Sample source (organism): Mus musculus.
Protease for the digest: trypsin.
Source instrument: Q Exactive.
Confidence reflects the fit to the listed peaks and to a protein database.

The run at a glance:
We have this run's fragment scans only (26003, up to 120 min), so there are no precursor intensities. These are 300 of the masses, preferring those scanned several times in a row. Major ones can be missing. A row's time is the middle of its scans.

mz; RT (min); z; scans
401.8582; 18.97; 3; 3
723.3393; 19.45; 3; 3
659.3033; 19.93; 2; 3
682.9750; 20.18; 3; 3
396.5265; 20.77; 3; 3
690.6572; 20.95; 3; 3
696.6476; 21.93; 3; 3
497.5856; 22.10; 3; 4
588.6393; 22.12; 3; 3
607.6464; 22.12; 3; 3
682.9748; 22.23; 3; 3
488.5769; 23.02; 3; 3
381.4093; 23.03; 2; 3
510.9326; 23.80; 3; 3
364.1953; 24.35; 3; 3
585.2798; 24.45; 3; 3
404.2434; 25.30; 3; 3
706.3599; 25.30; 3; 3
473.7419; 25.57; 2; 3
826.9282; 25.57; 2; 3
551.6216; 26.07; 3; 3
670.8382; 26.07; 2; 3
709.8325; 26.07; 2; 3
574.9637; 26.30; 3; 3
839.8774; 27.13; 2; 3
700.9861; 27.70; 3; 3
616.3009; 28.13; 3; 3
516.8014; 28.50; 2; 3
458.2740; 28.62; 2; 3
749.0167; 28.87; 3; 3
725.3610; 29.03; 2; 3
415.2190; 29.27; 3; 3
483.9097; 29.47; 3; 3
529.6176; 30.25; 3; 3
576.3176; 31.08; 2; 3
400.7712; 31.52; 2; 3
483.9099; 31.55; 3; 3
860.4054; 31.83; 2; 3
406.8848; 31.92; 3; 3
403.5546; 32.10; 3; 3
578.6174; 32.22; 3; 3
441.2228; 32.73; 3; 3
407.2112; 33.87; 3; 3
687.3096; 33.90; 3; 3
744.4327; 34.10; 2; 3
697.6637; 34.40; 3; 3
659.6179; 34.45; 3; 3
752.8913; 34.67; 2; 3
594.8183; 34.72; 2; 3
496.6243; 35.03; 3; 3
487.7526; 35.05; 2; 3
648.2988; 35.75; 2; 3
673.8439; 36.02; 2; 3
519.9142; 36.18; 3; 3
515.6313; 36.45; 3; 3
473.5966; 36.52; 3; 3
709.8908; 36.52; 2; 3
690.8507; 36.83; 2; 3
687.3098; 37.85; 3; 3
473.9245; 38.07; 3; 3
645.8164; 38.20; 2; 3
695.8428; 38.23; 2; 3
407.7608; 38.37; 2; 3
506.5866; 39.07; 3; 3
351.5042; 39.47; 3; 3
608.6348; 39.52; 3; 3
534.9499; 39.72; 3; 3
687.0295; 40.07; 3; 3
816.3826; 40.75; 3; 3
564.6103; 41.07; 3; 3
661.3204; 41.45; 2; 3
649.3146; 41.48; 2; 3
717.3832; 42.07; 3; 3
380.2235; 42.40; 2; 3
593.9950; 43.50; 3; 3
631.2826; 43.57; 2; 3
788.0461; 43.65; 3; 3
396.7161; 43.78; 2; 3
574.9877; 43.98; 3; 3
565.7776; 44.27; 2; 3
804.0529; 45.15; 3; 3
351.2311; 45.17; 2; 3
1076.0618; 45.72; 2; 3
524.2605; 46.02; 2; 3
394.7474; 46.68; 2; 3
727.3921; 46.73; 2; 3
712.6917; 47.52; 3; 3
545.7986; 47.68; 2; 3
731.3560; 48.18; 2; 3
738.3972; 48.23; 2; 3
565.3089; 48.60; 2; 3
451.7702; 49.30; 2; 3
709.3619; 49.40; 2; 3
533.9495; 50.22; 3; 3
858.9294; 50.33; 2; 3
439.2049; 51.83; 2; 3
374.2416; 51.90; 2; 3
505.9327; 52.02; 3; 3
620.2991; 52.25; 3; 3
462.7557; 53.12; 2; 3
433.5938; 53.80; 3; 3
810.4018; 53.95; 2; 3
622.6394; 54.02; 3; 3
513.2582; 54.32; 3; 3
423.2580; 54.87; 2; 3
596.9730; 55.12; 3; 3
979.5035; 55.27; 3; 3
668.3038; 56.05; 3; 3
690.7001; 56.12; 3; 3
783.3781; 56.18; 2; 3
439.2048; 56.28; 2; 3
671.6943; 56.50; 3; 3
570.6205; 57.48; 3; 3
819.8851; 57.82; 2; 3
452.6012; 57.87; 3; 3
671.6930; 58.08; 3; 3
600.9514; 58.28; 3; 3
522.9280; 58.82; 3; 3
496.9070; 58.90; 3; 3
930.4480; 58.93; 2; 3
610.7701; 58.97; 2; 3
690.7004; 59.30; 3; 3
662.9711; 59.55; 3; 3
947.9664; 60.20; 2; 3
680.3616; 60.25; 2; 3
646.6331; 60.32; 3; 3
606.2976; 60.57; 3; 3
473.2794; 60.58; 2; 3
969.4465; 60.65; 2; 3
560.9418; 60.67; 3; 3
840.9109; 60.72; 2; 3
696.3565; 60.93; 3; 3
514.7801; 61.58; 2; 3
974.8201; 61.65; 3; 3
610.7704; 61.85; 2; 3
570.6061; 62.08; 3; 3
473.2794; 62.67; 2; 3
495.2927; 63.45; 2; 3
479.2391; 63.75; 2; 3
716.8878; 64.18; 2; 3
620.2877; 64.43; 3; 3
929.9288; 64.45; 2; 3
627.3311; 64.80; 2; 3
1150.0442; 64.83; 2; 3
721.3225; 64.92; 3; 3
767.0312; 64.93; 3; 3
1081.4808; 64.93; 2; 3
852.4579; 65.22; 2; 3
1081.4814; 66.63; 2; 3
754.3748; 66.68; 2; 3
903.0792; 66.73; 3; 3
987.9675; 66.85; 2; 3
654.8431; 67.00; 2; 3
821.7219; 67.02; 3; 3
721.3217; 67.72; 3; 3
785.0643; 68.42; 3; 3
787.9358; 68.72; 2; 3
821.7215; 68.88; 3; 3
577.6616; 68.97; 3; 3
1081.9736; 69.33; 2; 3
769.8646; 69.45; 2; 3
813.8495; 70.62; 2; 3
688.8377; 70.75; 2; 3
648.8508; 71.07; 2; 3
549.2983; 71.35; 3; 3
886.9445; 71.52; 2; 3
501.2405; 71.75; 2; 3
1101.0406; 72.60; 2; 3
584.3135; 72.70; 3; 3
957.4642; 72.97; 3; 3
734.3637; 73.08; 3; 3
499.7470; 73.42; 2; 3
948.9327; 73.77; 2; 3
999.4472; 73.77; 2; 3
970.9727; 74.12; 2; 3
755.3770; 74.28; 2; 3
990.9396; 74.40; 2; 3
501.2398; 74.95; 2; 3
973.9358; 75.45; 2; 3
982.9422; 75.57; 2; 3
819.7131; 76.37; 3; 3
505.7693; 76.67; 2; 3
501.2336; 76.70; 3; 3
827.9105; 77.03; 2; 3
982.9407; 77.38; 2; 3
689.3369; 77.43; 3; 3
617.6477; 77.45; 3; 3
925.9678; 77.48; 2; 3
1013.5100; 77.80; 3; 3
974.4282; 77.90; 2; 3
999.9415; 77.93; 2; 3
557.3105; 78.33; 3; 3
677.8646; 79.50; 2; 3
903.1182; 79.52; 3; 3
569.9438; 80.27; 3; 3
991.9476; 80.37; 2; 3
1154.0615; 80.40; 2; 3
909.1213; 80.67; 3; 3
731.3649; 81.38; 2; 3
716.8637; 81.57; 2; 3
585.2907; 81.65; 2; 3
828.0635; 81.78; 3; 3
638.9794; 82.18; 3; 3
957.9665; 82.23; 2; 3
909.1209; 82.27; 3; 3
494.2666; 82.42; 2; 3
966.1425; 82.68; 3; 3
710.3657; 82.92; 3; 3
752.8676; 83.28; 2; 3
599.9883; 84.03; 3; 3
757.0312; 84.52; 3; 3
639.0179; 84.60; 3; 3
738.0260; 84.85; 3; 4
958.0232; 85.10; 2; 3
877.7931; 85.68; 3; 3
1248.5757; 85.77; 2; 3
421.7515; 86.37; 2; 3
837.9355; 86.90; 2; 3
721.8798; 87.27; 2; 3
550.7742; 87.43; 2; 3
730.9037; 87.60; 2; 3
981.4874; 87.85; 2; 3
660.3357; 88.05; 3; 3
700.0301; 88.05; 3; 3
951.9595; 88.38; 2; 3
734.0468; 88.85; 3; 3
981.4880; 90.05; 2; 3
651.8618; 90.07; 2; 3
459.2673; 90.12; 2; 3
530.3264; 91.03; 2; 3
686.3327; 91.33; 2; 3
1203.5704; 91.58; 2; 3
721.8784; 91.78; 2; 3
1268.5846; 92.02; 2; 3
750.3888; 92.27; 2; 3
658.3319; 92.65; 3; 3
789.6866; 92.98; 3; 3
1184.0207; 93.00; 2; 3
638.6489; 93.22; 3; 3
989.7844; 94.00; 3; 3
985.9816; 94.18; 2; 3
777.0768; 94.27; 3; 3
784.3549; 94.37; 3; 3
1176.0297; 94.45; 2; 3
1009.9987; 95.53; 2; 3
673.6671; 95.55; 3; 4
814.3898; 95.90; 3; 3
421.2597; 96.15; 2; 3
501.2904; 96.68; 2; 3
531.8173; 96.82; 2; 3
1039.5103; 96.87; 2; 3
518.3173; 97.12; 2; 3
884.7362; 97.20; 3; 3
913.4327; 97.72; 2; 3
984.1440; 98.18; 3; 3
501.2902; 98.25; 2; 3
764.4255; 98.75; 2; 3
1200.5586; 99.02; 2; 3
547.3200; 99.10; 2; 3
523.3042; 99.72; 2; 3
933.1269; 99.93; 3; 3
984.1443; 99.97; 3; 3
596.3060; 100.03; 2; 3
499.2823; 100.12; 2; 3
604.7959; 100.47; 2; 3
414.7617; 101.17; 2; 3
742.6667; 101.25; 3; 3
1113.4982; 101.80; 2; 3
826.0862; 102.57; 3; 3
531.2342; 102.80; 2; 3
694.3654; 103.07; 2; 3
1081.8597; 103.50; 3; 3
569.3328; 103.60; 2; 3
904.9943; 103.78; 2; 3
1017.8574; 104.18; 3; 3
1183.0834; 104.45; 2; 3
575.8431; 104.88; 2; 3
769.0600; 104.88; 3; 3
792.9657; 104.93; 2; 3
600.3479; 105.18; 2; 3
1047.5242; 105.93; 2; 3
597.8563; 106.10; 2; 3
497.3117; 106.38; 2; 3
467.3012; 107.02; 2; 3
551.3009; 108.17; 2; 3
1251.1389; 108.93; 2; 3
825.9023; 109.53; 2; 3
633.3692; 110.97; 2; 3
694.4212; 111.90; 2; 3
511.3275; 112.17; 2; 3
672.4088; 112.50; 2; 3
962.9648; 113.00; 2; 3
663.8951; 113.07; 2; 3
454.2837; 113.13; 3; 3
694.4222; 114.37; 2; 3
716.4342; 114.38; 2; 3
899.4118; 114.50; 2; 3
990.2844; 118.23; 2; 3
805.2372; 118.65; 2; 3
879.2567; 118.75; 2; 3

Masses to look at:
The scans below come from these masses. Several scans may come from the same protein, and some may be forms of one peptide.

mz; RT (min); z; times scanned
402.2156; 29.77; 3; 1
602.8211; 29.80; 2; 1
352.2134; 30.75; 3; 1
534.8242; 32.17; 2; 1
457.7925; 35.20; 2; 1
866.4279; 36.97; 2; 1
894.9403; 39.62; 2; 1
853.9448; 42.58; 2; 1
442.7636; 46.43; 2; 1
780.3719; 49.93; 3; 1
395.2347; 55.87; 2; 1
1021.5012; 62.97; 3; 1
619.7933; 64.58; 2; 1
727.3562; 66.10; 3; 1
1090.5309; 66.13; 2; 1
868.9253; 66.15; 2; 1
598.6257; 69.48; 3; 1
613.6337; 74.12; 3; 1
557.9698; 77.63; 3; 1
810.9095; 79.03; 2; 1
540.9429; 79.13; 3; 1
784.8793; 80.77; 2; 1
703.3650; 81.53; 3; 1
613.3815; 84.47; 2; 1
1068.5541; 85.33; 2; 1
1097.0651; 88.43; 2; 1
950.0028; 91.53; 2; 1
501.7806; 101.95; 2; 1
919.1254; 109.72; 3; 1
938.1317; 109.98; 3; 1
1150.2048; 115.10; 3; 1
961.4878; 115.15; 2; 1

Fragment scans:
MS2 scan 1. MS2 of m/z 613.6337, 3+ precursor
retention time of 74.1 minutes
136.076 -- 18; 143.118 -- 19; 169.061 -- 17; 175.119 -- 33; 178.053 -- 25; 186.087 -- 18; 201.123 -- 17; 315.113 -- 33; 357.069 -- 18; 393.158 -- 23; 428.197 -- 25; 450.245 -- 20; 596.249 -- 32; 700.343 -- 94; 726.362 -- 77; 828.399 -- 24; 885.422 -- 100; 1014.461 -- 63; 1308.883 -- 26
Leading candidate: [Carbamidomethyl]-C[Carbamidomethyl]PIQGLVEGQSYQFR
Match probability: 70%
Alternatives: n/a
From: Myomesin-3 (Myom3, A2ABU4), if the peptide is right
Fragment annotation: 136.076 immonium Y; 175.119 y1; 186.087 internal-QG; 315.113 b2; 428.197 b3; 450.245 y3; 596.249 b5-NH3; 700.343 y5; 726.362 b6; 828.399 y6; 885.422 y7; 1014.461 y8

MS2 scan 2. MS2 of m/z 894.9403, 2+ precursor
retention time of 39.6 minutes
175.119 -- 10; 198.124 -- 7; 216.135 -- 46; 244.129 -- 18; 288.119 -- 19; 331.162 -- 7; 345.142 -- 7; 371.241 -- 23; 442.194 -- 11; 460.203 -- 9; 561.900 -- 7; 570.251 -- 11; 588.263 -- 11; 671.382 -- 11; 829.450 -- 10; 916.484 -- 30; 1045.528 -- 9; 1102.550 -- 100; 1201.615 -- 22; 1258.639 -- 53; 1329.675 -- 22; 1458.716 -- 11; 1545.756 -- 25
Leading candidate: [Carbamidomethyl]-SVSEAGVGESSAATQPVR
Match probability: 50%
Alternatives: n/a
From: Myomesin-3 (Myom3, A2ABU4), if the peptide is right
Fragment annotation: 175.119 y1; 216.135 a2; 244.129 b2; 288.119 internal-SEA; 331.162 b3; 345.142 internal-SEAG; 371.241 y3; 442.194 b4-H2O; 460.203 b4; 570.251 b6-H2O; 588.263 b6; 671.382 y6; 829.450 y8; 916.484 y9; 1045.528 y10; 1102.550 y11; 1201.615 y12; 1258.639 y13; 1329.675 y14; 1458.716 y15; 1545.756 y16

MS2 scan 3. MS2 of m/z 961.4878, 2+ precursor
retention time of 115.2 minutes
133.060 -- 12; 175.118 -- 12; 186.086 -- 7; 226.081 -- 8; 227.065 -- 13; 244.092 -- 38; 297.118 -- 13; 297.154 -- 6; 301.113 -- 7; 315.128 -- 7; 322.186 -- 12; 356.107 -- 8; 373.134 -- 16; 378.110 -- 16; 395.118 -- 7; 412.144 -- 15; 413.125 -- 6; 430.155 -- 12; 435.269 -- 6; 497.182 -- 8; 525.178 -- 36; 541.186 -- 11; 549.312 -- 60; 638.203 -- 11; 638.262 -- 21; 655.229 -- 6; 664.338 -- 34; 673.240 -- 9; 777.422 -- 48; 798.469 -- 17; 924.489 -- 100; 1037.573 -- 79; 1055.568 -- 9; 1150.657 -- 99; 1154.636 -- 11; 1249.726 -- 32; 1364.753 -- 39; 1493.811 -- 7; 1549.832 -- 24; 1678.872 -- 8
Leading candidate: DQEGQDVLLFIDNIFR
Match probability: 99%
Alternatives: n/a
From: ATP synthase F(1) complex catalytic subunit beta, mitochondrial (Atp5f1b, P56480)
Fragment annotation: 175.118 y1; 186.086 internal-GQ; 226.081 b2-H2O; 227.065 b2-NH3; 244.092 b2; 297.118 internal-QEG-H2O; 301.113 internal-GQD; 315.128 internal-QEG; 322.186 y2; 356.107 b3-NH3; 373.134 b3; 412.144 b4-H2O; 413.125 b4-NH3; 430.155 b4; 435.269 y3; 541.186 b5-NH3; 549.312 y4; 655.229 b6-H2O; 664.338 y5; 673.240 b6; 777.422 y6; 924.489 y7; 1037.573 y8; 1150.657 y9; 1249.726 y10; 1364.753 y11; 1549.832 y13; 1678.872 y14

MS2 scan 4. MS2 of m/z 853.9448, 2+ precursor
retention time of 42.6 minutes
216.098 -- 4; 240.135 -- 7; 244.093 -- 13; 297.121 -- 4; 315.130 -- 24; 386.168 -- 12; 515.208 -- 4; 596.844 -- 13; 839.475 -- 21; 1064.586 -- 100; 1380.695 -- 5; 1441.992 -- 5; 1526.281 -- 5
Leading candidate: [Carbamidomethyl]-DAAAEKPGAPGSPLNVR
Match probability: 40%
Alternatives: n/a
From: Myomesin-3 (Myom3, A2ABU4), if the peptide is right
Fragment annotation: 216.098 a2; 244.093 b2; 297.121 b3-H2O; 315.130 b3; 386.168 b4; 515.208 b5; 596.844 y12++; 839.475 y8; 1064.586 y11

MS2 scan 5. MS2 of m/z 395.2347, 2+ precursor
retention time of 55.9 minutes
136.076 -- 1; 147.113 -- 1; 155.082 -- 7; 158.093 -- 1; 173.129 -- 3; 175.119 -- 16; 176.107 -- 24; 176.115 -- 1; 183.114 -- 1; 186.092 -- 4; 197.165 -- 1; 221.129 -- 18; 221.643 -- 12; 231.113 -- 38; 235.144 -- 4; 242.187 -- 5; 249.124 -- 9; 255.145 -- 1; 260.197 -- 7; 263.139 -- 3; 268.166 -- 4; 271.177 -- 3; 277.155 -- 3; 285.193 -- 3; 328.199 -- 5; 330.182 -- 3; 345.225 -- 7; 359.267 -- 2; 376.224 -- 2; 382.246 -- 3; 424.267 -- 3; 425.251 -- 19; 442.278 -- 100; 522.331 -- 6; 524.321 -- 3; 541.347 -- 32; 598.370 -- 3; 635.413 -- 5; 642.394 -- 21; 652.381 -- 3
Leading candidate: FTVPGLR
Match probability: 99%
Alternatives: n/a
From: Myomesin-3 (Myom3, A2ABU4)
Fragment annotation: 155.082 internal-PG; 158.093 y1-NH3; 175.119 y1; 221.129 a2; 221.643 y4++; 231.113 b2-H2O; 249.124 b2; 268.166 internal-PGL; 271.177 y5++; 328.199 y3-NH3; 330.182 b3-H2O; 345.225 y3; 424.267 y4-H2O; 425.251 y4-NH3; 442.278 y4; 524.321 y5-NH3; 541.347 y5; 642.394 y6

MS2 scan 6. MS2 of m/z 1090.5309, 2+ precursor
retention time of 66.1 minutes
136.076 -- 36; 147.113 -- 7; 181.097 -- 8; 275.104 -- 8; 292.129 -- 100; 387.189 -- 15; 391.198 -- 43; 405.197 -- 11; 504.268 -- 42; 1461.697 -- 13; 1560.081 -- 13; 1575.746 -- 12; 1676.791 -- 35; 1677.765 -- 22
Leading candidate: YQVITNGGQC[Carbamidomethyl]EAELIVEEK
Match probability: 90%
Alternatives: n/a
From: Myosin-binding protein C, fast-type (Mybpc2, Q5XKE0)
Fragment annotation: 136.076 immonium Y; 147.113 y1; 275.104 b2-NH3; 292.129 b2; 387.189 y3-H2O; 391.198 b3; 405.197 y3; 504.268 y4; 1461.697 y13; 1575.746 y14; 1676.791 b15

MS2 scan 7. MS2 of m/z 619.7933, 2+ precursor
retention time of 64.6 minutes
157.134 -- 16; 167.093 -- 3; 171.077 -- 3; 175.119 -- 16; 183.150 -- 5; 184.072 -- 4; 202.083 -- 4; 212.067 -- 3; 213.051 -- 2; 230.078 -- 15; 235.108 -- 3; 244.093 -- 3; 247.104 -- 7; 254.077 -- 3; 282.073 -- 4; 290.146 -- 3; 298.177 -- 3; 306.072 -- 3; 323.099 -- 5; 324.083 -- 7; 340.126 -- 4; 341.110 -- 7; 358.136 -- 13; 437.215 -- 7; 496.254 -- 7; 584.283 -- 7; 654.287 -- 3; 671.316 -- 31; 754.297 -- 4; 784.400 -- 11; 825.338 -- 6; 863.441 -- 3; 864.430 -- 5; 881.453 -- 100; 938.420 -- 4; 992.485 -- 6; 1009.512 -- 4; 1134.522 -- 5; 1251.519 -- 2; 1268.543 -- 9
Leading candidate: NDQPISFFDR
Match probability: 99%
Alternatives: n/a
From: Myomesin-3 (Myom3, A2ABU4)
Fragment annotation: 175.119 y1; 202.083 a2; 212.067 b2-H2O; 213.051 b2-NH3; 230.078 b2; 235.108 internal-SF; 244.093 internal-DQ; 290.146 y2; 298.177 internal-PIS; 340.126 b3-H2O; 341.110 b3-NH3; 358.136 b3; 437.215 y3; 496.254 y8-H2O++; 584.283 y4; 654.287 y5-NH3; 671.316 y5; 784.400 y6; 863.441 y7-H2O; 864.430 y7-NH3; 881.453 y7; 992.485 y8-NH3; 1009.512 y8

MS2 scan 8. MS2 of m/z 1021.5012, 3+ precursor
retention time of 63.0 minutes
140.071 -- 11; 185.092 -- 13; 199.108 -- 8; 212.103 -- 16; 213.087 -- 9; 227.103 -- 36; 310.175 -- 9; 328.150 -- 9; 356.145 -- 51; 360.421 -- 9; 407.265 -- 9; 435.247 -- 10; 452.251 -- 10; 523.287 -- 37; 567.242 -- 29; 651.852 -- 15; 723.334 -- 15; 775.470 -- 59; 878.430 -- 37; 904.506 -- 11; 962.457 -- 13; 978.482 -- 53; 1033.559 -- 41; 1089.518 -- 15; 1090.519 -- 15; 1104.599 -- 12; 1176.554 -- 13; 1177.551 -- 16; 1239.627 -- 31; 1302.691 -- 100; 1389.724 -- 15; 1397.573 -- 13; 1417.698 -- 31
Leading candidate: QTPEEPPKEAPPEDQSPTAEEPTGIFLK
Match probability: 90%
Alternatives: n/a
From: Myosin-binding protein C, fast-type (Mybpc2, Q5XKE0)
Fragment annotation: 185.092 internal-SP; 199.108 internal-TP; 212.103 b2-H2O; 213.087 b2-NH3; 227.103 internal-PE; 328.150 internal-TPE; 356.145 internal-PEE; 407.265 y3; 452.251 internal-EPPK; 523.287 internal-PPKEA; 567.242 b5-H2O; 651.852 y12++; 775.470 y7; 904.506 y8; 978.482 y18++; 1033.559 y9; 1089.518 b10-H2O; 1090.519 b10-NH3; 1104.599 y10; 1239.627 y23++; 1302.691 y12; 1389.724 y13

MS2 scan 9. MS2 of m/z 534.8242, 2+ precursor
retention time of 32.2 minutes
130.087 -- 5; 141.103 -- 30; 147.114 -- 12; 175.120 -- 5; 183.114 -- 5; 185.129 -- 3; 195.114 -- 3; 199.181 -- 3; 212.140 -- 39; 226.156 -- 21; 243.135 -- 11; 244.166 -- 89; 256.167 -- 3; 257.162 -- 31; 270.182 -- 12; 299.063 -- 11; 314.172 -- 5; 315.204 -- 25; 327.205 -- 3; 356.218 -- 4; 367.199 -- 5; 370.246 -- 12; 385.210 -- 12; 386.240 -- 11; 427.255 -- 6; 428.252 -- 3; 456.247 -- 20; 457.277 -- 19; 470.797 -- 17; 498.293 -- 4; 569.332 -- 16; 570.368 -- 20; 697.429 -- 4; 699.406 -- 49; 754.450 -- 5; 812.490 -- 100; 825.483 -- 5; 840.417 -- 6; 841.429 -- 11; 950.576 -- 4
Leading candidate: unknown

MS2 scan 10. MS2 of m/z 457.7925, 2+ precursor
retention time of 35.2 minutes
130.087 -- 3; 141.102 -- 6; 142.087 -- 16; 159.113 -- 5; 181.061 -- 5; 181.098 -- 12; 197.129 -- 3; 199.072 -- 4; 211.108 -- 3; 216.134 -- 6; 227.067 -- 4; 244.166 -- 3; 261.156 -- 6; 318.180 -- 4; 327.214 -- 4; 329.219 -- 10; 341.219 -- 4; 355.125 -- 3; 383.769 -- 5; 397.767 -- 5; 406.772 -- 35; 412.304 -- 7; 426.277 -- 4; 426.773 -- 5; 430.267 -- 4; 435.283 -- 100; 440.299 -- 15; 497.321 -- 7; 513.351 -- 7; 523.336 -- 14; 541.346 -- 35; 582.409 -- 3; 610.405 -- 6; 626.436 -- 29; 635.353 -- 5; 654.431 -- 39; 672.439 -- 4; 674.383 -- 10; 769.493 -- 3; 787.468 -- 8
Leading candidate: [Carbamidomethyl]-RILTINK
Match probability: 30%
Alternatives: n/a
From: Myosin-binding protein C, fast-type (Mybpc2, Q5XKE0), if the peptide is right
Fragment annotation: 130.087 y1-NH3; 261.156 y2; 327.214 b2; 412.304 a3; 440.299 b3; 513.351 a4; 523.336 b4-H2O; 541.346 b4; 626.436 a5; 654.431 b5

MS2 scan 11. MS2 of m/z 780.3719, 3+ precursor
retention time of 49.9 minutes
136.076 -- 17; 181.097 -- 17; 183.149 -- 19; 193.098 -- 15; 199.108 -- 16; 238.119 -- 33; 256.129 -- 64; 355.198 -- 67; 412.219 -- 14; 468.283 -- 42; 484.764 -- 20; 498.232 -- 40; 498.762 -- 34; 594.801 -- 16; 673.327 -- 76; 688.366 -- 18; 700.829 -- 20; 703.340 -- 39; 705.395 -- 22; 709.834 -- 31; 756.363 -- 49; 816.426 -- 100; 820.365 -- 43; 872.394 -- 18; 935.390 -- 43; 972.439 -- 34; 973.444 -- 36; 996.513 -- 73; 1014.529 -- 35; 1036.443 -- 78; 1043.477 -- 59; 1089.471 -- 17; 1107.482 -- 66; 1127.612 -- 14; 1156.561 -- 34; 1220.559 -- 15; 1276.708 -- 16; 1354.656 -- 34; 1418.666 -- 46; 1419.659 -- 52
Leading candidate: not identified

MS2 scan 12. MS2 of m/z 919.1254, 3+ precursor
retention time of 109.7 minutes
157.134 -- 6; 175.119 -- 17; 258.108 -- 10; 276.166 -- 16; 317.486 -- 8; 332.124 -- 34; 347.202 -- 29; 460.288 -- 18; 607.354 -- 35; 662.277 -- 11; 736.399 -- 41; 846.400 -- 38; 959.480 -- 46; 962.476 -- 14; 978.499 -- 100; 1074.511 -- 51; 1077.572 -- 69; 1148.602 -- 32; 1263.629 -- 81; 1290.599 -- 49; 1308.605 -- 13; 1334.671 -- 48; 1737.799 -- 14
Leading candidate: APSYGAGELLDFSLADAVNQEFLATR
Match probability: 99%
Alternatives: n/a
From: Desmin (Des, P31001)
Fragment annotation: 175.119 y1; 258.108 internal-QE; 276.166 y2; 347.202 y3; 460.288 y4; 607.354 y5; 736.399 y6; 846.400 b9; 959.480 b10; 978.499 y8; 1074.511 b11; 1077.572 y9; 1148.602 y10; 1263.629 y11; 1290.599 b13-H2O; 1308.605 b13; 1334.671 y12

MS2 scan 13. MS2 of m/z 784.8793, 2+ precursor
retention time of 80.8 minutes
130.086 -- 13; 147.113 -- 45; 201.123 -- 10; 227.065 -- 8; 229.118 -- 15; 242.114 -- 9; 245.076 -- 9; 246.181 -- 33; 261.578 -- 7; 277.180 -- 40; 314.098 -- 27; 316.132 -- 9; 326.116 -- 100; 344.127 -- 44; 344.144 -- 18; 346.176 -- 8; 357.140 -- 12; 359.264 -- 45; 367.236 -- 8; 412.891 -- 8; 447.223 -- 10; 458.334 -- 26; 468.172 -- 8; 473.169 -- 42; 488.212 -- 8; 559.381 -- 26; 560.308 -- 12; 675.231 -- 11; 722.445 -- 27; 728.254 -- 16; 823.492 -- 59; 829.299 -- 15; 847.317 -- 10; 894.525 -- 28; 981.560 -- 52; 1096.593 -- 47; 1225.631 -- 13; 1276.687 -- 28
Leading candidate: C[Pyro-carbamidomethyl]TVEDSATYTVLVK
Match probability: 70%
Alternatives: n/a
From: Myomesin-3 (Myom3, A2ABU4), if the peptide is right
Fragment annotation: 130.086 y1-NH3; 147.113 y1; 201.123 internal-TV; 227.065 internal-ED-H2O; 229.118 internal-VE; 245.076 internal-ED; 246.181 y2; 316.132 a3; 326.116 b3-H2O; 344.127 b3; 344.144 internal-VED; 359.264 y3; 458.334 y4; 473.169 b4; 559.381 y5; 675.231 b6; 722.445 y6; 728.254 b7-H2O; 823.492 y7; 829.299 b8-H2O; 847.317 b8; 894.525 y8; 981.560 y9; 1096.593 y10; 1225.631 y11

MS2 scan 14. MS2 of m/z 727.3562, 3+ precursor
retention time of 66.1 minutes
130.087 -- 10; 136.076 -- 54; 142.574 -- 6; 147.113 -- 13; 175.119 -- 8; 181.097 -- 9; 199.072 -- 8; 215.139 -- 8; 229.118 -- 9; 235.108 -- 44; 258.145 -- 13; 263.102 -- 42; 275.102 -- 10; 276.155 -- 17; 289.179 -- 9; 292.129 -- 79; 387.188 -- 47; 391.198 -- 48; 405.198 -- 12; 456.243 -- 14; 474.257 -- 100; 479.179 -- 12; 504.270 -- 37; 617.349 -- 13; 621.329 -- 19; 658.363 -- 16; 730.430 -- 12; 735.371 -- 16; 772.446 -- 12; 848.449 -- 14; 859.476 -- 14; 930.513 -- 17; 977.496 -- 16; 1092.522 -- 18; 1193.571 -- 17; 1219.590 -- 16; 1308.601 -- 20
Same neutral mass as scan 6, at another charge and at about the same time. The peaks in common include that scan's b2, b3, y1, y3 and y4.
Leading candidate: YQVITNGGQC[Carbamidomethyl]EAELIVEEK
Match probability: 99%
Alternatives: n/a
From: Myosin-binding protein C, fast-type (Mybpc2, Q5XKE0)
Fragment annotation: 130.087 y1-NH3; 136.076 immonium Y; 147.113 y1; 215.139 internal-IT; 229.118 internal-VE; 258.145 y2-H2O; 275.102 b2-NH3; 276.155 y2; 292.129 b2; 387.188 y3-H2O; 391.198 b3; 405.198 y3; 504.270 y4; 617.349 y5; 730.430 y6; 859.476 y7; 930.513 y8; 1219.590 y10
Another precursor seems to contribute: FDTDELNFPTEK/2 at m/z 728.33, with 263.102 b2; 474.257 y4; 479.179 b4; 735.371 y6; 848.449 y7; 977.496 y8; 1092.522 y9; 1193.571 y10; 1308.601 y11

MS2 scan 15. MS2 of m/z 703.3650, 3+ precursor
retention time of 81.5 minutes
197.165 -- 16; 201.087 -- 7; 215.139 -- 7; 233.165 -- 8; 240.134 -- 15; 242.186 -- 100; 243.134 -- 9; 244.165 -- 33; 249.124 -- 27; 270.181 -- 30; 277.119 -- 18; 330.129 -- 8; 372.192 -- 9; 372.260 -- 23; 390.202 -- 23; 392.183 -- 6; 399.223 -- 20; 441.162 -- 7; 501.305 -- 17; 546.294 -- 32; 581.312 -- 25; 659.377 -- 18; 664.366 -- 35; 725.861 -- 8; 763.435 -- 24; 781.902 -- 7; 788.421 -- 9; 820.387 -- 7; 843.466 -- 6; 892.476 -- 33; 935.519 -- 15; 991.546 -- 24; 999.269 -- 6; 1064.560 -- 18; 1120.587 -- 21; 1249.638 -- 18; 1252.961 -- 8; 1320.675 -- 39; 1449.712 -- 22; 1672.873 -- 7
Leading candidate: unknown

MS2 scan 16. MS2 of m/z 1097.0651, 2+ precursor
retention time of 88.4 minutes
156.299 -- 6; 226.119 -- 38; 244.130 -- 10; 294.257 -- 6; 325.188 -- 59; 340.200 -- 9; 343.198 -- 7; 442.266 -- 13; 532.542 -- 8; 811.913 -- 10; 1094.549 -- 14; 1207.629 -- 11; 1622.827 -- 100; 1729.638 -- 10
Leading candidate: [Carbamidomethyl]-VSVVEPGNFIAATSLYSPER
Match probability: 40%
Alternatives: n/a
From: D-beta-hydroxybutyrate dehydrogenase, mitochondrial (Bdh1, Q80XN0), if the peptide is right
Fragment annotation: 226.119 b2-H2O; 244.130 b2; 325.188 b3-H2O; 343.198 b3; 442.266 b4; 811.913 y15++; 1094.549 y10; 1207.629 y11; 1622.827 y15

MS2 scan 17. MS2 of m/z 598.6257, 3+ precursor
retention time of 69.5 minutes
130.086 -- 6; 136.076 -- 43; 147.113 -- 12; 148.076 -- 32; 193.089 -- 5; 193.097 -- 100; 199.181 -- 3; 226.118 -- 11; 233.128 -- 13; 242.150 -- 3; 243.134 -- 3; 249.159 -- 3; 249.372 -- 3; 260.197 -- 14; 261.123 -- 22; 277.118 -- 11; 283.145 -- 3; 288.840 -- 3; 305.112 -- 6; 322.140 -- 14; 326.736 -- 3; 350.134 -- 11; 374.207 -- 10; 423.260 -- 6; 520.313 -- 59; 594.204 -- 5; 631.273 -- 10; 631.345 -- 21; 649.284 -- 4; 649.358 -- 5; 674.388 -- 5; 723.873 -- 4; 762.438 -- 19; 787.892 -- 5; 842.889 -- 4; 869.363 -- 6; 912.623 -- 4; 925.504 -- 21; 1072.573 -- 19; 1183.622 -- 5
Leading candidate: [Carbamidomethyl]-YEEDKFYLEPYLK
Match probability: 75%
Alternatives: n/a
From: Cytochrome b-c1 complex subunit 7 (Uqcrb, Q9D855), if the peptide is right
Fragment annotation: 130.086 y1-NH3; 136.076 immonium Y; 147.113 y1; 193.097 a1; 233.128 internal-PY-CO; 243.134 internal-LE; 260.197 y2; 261.123 internal-PY; 322.140 a2; 350.134 b2; 374.207 internal-PYL; 423.260 y3; 520.313 y4; 594.204 b4; 631.345 y5-H2O; 649.358 y5; 762.438 y6; 869.363 b6; 925.504 y7; 1072.573 y8

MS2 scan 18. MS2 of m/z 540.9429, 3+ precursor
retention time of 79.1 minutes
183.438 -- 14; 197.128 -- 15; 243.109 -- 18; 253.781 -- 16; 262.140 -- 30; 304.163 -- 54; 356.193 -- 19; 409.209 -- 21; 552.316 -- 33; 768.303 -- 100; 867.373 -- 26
Leading candidate: NQITLALVDDEFDK
Match probability: 90%
Alternatives: n/a
From: Myomesin-3 (Myom3, A2ABU4)
Fragment annotation: 243.109 b2; 262.140 y2; 356.193 b3; 409.209 y3; 552.316 b5-H2O; 768.303 y6; 867.373 y7

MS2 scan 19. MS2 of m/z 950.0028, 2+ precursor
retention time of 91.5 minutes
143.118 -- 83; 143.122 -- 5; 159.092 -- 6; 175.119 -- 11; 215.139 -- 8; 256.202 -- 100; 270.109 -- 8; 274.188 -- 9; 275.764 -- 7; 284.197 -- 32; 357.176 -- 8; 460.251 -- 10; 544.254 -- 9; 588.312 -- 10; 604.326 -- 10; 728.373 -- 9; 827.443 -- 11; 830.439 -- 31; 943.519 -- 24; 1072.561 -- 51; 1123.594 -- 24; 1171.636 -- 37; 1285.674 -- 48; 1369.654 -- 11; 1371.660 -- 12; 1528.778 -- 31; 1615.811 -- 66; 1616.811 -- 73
Leading candidate: [Carbamidomethyl]-LISGWNVEILEQGEVR
Match probability: 60%
Alternatives: n/a
From: Myomesin-3 (Myom3, A2ABU4), if the peptide is right
Fragment annotation: 143.118 a1; 159.092 immonium W; 175.119 y1; 256.202 a2; 274.188 y2; 284.197 b2; 460.251 y4; 588.312 y5; 728.373 b6; 827.443 b7; 830.439 y7; 943.519 y8; 1072.561 y9; 1171.636 y10; 1285.674 y11; 1528.778 y13; 1615.811 y14; 1616.811 y14 M+1

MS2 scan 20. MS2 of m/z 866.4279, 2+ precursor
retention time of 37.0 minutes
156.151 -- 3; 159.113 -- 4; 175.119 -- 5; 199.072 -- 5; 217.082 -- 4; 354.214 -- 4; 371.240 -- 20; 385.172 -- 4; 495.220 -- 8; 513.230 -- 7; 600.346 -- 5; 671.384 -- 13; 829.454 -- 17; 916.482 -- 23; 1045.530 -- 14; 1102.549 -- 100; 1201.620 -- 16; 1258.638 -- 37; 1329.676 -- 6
Leading candidate: SVSEAGVGESSAATQPVR
Match probability: 99%
Alternatives: n/a
From: Myomesin-3 (Myom3, A2ABU4)
Fragment annotation: 159.113 a2; 175.119 y1; 199.072 internal-SE-H2O; 217.082 internal-SE; 354.214 y3-NH3; 371.240 y3; 385.172 b4-H2O; 513.230 b6-H2O; 600.346 y5; 671.384 y6; 829.454 y8; 916.482 y9; 1045.530 y10; 1102.549 y11; 1201.620 y12; 1258.638 y13; 1329.676 y14

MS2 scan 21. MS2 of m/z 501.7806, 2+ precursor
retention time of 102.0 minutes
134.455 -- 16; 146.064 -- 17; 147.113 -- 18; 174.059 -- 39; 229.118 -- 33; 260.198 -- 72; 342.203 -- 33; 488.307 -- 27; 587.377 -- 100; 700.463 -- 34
Leading candidate: [Acetyl]-MELVEVLK
Match probability: 99%
Alternatives: n/a
From: NADH dehydrogenase [ubiquinone] 1 alpha subcomplex subunit 12 (Ndufa12, Q7TMF3)
Fragment annotation: 146.064 a1; 147.113 y1; 174.059 b1; 229.118 internal-VE; 260.198 y2; 342.203 internal-ELV; 488.307 y4; 587.377 y5; 700.463 y6

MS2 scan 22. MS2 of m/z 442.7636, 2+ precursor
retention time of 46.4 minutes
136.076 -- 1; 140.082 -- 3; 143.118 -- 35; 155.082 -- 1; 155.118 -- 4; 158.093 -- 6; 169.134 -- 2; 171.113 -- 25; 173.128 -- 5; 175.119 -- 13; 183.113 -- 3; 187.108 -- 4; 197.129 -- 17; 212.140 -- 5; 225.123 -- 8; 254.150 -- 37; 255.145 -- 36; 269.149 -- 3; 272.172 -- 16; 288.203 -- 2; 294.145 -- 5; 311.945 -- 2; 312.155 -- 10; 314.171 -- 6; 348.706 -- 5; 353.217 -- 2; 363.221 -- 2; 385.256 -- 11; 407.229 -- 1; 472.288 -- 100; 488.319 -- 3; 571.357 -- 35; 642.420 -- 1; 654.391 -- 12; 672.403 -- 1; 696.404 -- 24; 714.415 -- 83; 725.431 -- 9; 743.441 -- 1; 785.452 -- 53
Leading candidate: AVPDTIIR
Match probability: 75%
Alternatives: n/a
From: Low-density lipoprotein receptor-related protein 11 (Lrp11, Q8CB67), if the peptide is right
Fragment annotation: 143.118 a2; 158.093 y1-NH3; 171.113 b2; 175.119 y1; 288.203 y2; 312.155 internal-VPD; 348.706 y6-H2O++; 696.404 y6-H2O; 714.415 y6

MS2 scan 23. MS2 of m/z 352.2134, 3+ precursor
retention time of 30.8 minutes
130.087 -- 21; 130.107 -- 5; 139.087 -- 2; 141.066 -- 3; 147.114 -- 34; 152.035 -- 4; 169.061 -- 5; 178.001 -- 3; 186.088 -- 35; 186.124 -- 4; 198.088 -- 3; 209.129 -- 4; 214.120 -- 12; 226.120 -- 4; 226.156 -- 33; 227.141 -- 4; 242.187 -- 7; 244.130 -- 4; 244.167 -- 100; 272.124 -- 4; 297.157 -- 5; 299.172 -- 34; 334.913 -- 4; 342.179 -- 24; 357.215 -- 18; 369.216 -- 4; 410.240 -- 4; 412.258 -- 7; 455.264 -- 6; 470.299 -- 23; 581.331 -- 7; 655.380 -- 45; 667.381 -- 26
Leading candidate: [Carbamidomethyl]-VGQLLKDPK
Match probability: 75%
Alternatives: n/a
From: ATP synthase peripheral stalk subunit OSCP, mitochondrial (Atp5po, Q9DB20), if the peptide is right
Fragment annotation: 130.087 y1-NH3; 147.114 y1; 186.088 internal-GQ; 186.124 a2; 214.120 b2; 226.156 y2-H2O; 227.141 y2-NH3; 242.187 internal-LK; 244.130 internal-KD; 244.167 y2; 299.172 internal-GQL; 342.179 b3; 357.215 internal-LKD; 412.258 y7-H2O++; 455.264 b4; 470.299 internal-LLKD

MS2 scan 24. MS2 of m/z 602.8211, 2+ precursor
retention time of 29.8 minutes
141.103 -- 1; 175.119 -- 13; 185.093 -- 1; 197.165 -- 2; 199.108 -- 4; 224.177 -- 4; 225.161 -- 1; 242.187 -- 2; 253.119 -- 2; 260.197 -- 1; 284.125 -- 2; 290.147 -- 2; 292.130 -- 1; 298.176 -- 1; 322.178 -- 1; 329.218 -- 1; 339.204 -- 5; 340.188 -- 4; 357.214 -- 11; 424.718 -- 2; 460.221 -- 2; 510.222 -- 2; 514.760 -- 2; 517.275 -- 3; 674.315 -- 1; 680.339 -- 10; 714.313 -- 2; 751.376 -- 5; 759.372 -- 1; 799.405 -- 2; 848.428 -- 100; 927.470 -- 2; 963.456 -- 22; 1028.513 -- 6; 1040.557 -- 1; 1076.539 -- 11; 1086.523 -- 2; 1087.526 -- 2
Leading candidate: KLDPAYQVDR
Match probability: 99%
Alternatives: n/a
From: Myosin-binding protein C, fast-type (Mybpc2, Q5XKE0)
Fragment annotation: 175.119 y1; 224.177 b2-H2O; 225.161 b2-NH3; 242.187 b2; 284.125 internal-DPA; 290.147 y2; 292.130 internal-YQ; 329.218 a3; 339.204 b3-H2O; 340.188 b3-NH3; 357.214 b3; 424.718 y7++; 460.221 internal-PAYQ; 517.275 y4; 674.315 internal-PAYQVD; 680.339 y5; 751.376 y6; 799.405 b7-NH3; 848.428 y7; 963.456 y8; 1076.539 y9

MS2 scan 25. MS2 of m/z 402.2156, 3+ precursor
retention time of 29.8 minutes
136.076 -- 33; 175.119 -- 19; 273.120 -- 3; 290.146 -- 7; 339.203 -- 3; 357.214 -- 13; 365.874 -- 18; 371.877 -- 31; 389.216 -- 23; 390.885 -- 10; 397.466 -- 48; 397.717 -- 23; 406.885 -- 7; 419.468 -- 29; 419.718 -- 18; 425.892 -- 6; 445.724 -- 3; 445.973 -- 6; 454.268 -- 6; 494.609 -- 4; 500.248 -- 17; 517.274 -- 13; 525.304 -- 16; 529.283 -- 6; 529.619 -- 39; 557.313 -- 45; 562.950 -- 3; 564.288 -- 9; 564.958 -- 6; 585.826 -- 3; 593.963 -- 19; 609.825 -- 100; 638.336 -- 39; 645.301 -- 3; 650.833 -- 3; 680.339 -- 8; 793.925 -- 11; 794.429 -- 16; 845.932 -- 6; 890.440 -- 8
The same neutral mass as scan 24, in a different charge state and at about the same time. The peaks in common include scan 24's b3, y1, y2, y4 and y5.
Leading candidate: KLDPAYQVDR
Match probability: 99%
Alternatives: n/a
From: Myosin-binding protein C, fast-type (Mybpc2, Q5XKE0)
Fragment annotation: 136.076 immonium Y; 175.119 y1; 273.120 y2-NH3; 290.146 y2; 339.203 b3-H2O; 357.214 b3; 389.216 y3; 454.268 b4; 500.248 y4-NH3; 517.274 y4; 525.304 b5; 680.339 y5

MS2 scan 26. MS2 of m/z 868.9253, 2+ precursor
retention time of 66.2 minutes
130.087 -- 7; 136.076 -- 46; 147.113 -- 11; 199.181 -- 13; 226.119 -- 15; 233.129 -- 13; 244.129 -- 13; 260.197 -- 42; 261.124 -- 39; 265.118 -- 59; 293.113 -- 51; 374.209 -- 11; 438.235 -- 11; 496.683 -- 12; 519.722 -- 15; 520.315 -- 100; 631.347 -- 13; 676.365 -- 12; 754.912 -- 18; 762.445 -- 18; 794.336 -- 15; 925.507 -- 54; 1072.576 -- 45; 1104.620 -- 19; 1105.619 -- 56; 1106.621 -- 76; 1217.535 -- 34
Leading candidate: YEEDKFYLEPYLK
Match probability: 99%
Alternatives: n/a
From: Cytochrome b-c1 complex subunit 7 (Uqcrb, Q9D855)
Fragment annotation: 130.087 y1-NH3; 136.076 immonium Y; 147.113 y1; 233.129 internal-PY-CO; 244.129 internal-DK; 260.197 y2; 261.124 internal-PY; 265.118 a2; 293.113 b2; 374.209 internal-PYL; 520.315 y4; 631.347 y5-H2O; 762.445 y6; 794.336 b6-H2O; 925.507 y7; 1072.576 y8; 1217.535 b9

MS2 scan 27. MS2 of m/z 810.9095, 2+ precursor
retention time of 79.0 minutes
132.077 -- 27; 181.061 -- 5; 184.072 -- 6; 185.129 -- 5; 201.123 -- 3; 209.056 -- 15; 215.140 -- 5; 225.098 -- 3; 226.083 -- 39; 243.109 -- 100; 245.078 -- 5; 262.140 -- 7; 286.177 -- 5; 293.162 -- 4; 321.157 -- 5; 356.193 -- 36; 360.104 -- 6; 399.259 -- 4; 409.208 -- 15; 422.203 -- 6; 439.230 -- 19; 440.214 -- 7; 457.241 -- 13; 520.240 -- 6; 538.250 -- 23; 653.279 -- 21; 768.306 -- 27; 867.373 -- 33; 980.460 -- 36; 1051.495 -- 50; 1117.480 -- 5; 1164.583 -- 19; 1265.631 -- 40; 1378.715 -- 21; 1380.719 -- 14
Same neutral mass as scan 18, at another charge and at about the same time. Shared peaks include that scan's b2, b3, y2, y3, y6 and y7.
Leading candidate: NQITLALVDDEFDK
Match probability: 99%
Alternatives: n/a
From: Myomesin-3 (Myom3, A2ABU4)
Fragment annotation: 185.129 internal-LA; 215.140 internal-IT; 225.098 b2-H2O; 226.083 b2-NH3; 243.109 b2; 245.078 internal-DE; 262.140 y2; 286.177 internal-TLA; 356.193 b3; 360.104 internal-DDE; 399.259 internal-ITLA; 409.208 y3; 439.230 b4-H2O; 440.214 b4-NH3; 457.241 b4; 520.240 y4-H2O; 538.250 y4; 653.279 y5; 768.306 y6; 867.373 y7; 980.460 y8; 1051.495 y9; 1164.583 y10; 1265.631 y11; 1378.715 y12

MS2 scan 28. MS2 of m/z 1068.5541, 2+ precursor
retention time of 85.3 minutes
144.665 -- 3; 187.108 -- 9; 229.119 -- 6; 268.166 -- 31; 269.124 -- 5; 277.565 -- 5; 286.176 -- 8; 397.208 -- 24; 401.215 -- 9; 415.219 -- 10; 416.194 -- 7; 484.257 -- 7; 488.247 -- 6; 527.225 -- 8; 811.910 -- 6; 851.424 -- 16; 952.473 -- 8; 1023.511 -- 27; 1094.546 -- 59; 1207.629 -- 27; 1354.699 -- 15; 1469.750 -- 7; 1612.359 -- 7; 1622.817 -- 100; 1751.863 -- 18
Leading candidate: VSVVEPGNFIAATSLYSPER
Match probability: 99%
Alternatives: n/a
From: D-beta-hydroxybutyrate dehydrogenase, mitochondrial (Bdh1, Q80XN0)
Fragment annotation: 187.108 b2; 229.119 internal-VE; 268.166 b3-H2O; 269.124 internal-PGN; 286.176 b3; 401.215 y3; 415.219 internal-SVVE; 416.194 internal-PGNF; 488.247 y4; 811.910 y15++; 851.424 y7; 952.473 y8; 1023.511 y9; 1094.546 y10; 1207.629 y11; 1354.699 y12; 1622.817 y15; 1751.863 y16

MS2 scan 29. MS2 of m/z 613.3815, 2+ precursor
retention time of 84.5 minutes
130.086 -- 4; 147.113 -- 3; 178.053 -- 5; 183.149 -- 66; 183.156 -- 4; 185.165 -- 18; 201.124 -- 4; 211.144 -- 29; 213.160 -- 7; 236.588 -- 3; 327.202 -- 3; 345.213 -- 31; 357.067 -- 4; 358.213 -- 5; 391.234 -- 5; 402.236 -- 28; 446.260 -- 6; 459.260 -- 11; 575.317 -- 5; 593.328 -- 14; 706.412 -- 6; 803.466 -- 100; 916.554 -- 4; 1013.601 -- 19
Leading candidate: VLPLPIFTPTK
Match probability: 99%
Alternatives: n/a
From: Telethonin (Tcap, O70548)
Fragment annotation: 130.086 y1-NH3; 147.113 y1; 183.149 internal-LP-CO; 185.165 a2; 211.144 internal-LP; 213.160 b2; 327.202 y3-H2O; 345.213 y3; 358.213 internal-PIF; 402.236 y7++; 446.260 y4; 459.260 internal-PIFT; 575.317 y5-H2O; 593.328 y5; 706.412 y6; 803.466 y7; 916.554 y8; 1013.601 y9

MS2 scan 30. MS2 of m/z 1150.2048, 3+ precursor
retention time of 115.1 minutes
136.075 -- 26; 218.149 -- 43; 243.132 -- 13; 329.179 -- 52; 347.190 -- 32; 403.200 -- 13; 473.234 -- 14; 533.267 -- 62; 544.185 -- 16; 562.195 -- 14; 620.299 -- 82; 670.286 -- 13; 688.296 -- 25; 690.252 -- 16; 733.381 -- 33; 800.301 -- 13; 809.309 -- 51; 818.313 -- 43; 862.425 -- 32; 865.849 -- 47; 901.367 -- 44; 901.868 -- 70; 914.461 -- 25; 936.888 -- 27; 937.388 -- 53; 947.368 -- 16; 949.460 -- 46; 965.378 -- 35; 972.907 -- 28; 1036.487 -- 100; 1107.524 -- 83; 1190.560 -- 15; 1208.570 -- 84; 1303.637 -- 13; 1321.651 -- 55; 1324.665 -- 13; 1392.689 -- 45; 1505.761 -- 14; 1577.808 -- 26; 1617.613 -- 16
Leading candidate: SSEEEQQFSSEDYALAAALALTASSELSWEAK
Match probability: 99%
Alternatives: n/a
From: Myomesin-3 (Myom3, A2ABU4)
Fragment annotation: 136.075 immonium Y; 218.149 y2; 243.132 internal-EL; 329.179 y3-H2O; 347.190 y3; 533.267 y4; 544.185 b5-H2O; 562.195 b5; 620.299 y5; 690.252 b6; 733.381 y6; 800.301 b7-H2O; 818.313 b7; 862.425 y7; 937.388 a8; 947.368 b8-H2O; 949.460 y8; 965.378 b8; 1036.487 y9; 1107.524 y10; 1190.560 y11-H2O; 1208.570 y11; 1303.637 y12-H2O; 1321.651 y12; 1392.689 y13; 1505.761 y14; 1617.613 b14

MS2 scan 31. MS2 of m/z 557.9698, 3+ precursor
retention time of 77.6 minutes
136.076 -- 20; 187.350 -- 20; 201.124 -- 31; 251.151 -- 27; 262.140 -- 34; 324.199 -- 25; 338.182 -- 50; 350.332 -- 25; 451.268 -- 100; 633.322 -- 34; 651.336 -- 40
Leading candidate: SLHLIQESLEFIDK
Match probability: 90%
Alternatives: n/a
From: Dystrophin (Dmd, P11531)
Fragment annotation: 201.124 b2; 251.151 internal-LH; 262.140 y2; 338.182 b3; 451.268 b4; 633.322 y5-H2O; 651.336 y5

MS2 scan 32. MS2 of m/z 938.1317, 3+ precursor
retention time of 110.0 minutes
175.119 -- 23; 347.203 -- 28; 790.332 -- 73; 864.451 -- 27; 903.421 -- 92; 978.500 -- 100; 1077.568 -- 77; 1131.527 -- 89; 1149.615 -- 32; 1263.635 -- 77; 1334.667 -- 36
Leading candidate: [Carbamidomethyl]-APSYGAGELLDFSLADAVNQEFLATR
Match probability: 30%
Alternatives: n/a
From: Desmin (Des, P31001), if the peptide is right
Fragment annotation: 175.119 y1; 347.203 y3; 790.332 b8; 864.451 y7; 903.421 b9; 978.500 y8; 1077.568 y9; 1131.527 b11; 1263.635 y11; 1334.667 y12

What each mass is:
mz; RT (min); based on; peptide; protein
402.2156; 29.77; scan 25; KLDPAYQVDR; Mybpc2
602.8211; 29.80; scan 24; KLDPAYQVDR; Mybpc2
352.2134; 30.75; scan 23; [Carbamidomethyl]-VGQLLKDPK (uncertain); Atp5po, if the peptide is right
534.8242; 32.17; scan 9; not assigned; -
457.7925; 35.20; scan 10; [Carbamidomethyl]-RILTINK (only a guess); Mybpc2, if the peptide is right
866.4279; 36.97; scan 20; SVSEAGVGESSAATQPVR; Myom3
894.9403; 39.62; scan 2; [Carbamidomethyl]-SVSEAGVGESSAATQPVR (uncertain); Myom3, if the peptide is right
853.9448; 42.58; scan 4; [Carbamidomethyl]-DAAAEKPGAPGSPLNVR (only a guess); Myom3, if the peptide is right
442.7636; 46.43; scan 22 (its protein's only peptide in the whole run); AVPDTIIR (uncertain); Lrp11, if the peptide is right (rests on one peptide)
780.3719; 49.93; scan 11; not assigned; -
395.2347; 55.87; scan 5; FTVPGLR; Myom3
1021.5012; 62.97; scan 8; QTPEEPPKEAPPEDQSPTAEEPTGIFLK; Mybpc2
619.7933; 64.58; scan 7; NDQPISFFDR; Myom3
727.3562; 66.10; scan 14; YQVITNGGQC[Carbamidomethyl]EAELIVEEK; Mybpc2
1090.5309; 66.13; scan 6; YQVITNGGQC[Carbamidomethyl]EAELIVEEK; Mybpc2
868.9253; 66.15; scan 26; YEEDKFYLEPYLK; Uqcrb
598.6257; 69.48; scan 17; [Carbamidomethyl]-YEEDKFYLEPYLK (uncertain); Uqcrb, if the peptide is right
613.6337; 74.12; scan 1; [Carbamidomethyl]-C[Carbamidomethyl]PIQGLVEGQSYQFR (uncertain); Myom3, if the peptide is right
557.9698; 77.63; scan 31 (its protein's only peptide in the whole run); SLHLIQESLEFIDK; Dmd (rests on one peptide)
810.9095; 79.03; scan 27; NQITLALVDDEFDK; Myom3
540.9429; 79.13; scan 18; NQITLALVDDEFDK; Myom3
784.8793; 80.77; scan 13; C[Pyro-carbamidomethyl]TVEDSATYTVLVK (uncertain); Myom3, if the peptide is right
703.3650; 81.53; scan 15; not assigned; -
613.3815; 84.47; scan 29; VLPLPIFTPTK; Tcap
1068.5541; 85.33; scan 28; VSVVEPGNFIAATSLYSPER; Bdh1
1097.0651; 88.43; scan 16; [Carbamidomethyl]-VSVVEPGNFIAATSLYSPER (only a guess); Bdh1, if the peptide is right
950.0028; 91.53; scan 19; [Carbamidomethyl]-LISGWNVEILEQGEVR (uncertain); Myom3, if the peptide is right
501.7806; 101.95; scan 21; [Acetyl]-MELVEVLK; Ndufa12
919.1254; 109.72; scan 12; APSYGAGELLDFSLADAVNQEFLATR; Des
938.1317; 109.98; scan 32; [Carbamidomethyl]-APSYGAGELLDFSLADAVNQEFLATR (only a guess); Des, if the peptide is right
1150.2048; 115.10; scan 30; SSEEEQQFSSEDYALAAALALTASSELSWEAK; Myom3
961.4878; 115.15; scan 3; DQEGQDVLLFIDNIFR; Atp5f1b

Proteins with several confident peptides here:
- Scans 5, 7, 18, 20, 27 and 30: 5 peptides of Myomesin-3 (Myom3, A2ABU4). These scans cover residues 53-84, 660-666, 677-694, 1091-1104 and 1373-1382 of its 1439 residues. Scans 1, 2, 4, 13 and 19 may belong here too.
- Scans 6, 8, 14, 24 and 25: 3 peptides of Myosin-binding protein C, fast-type (Mybpc2, Q5XKE0). These scans cover residues 25-52, 256-265 and 414-432 of its 1136 residues. Scan 10 may belong here too.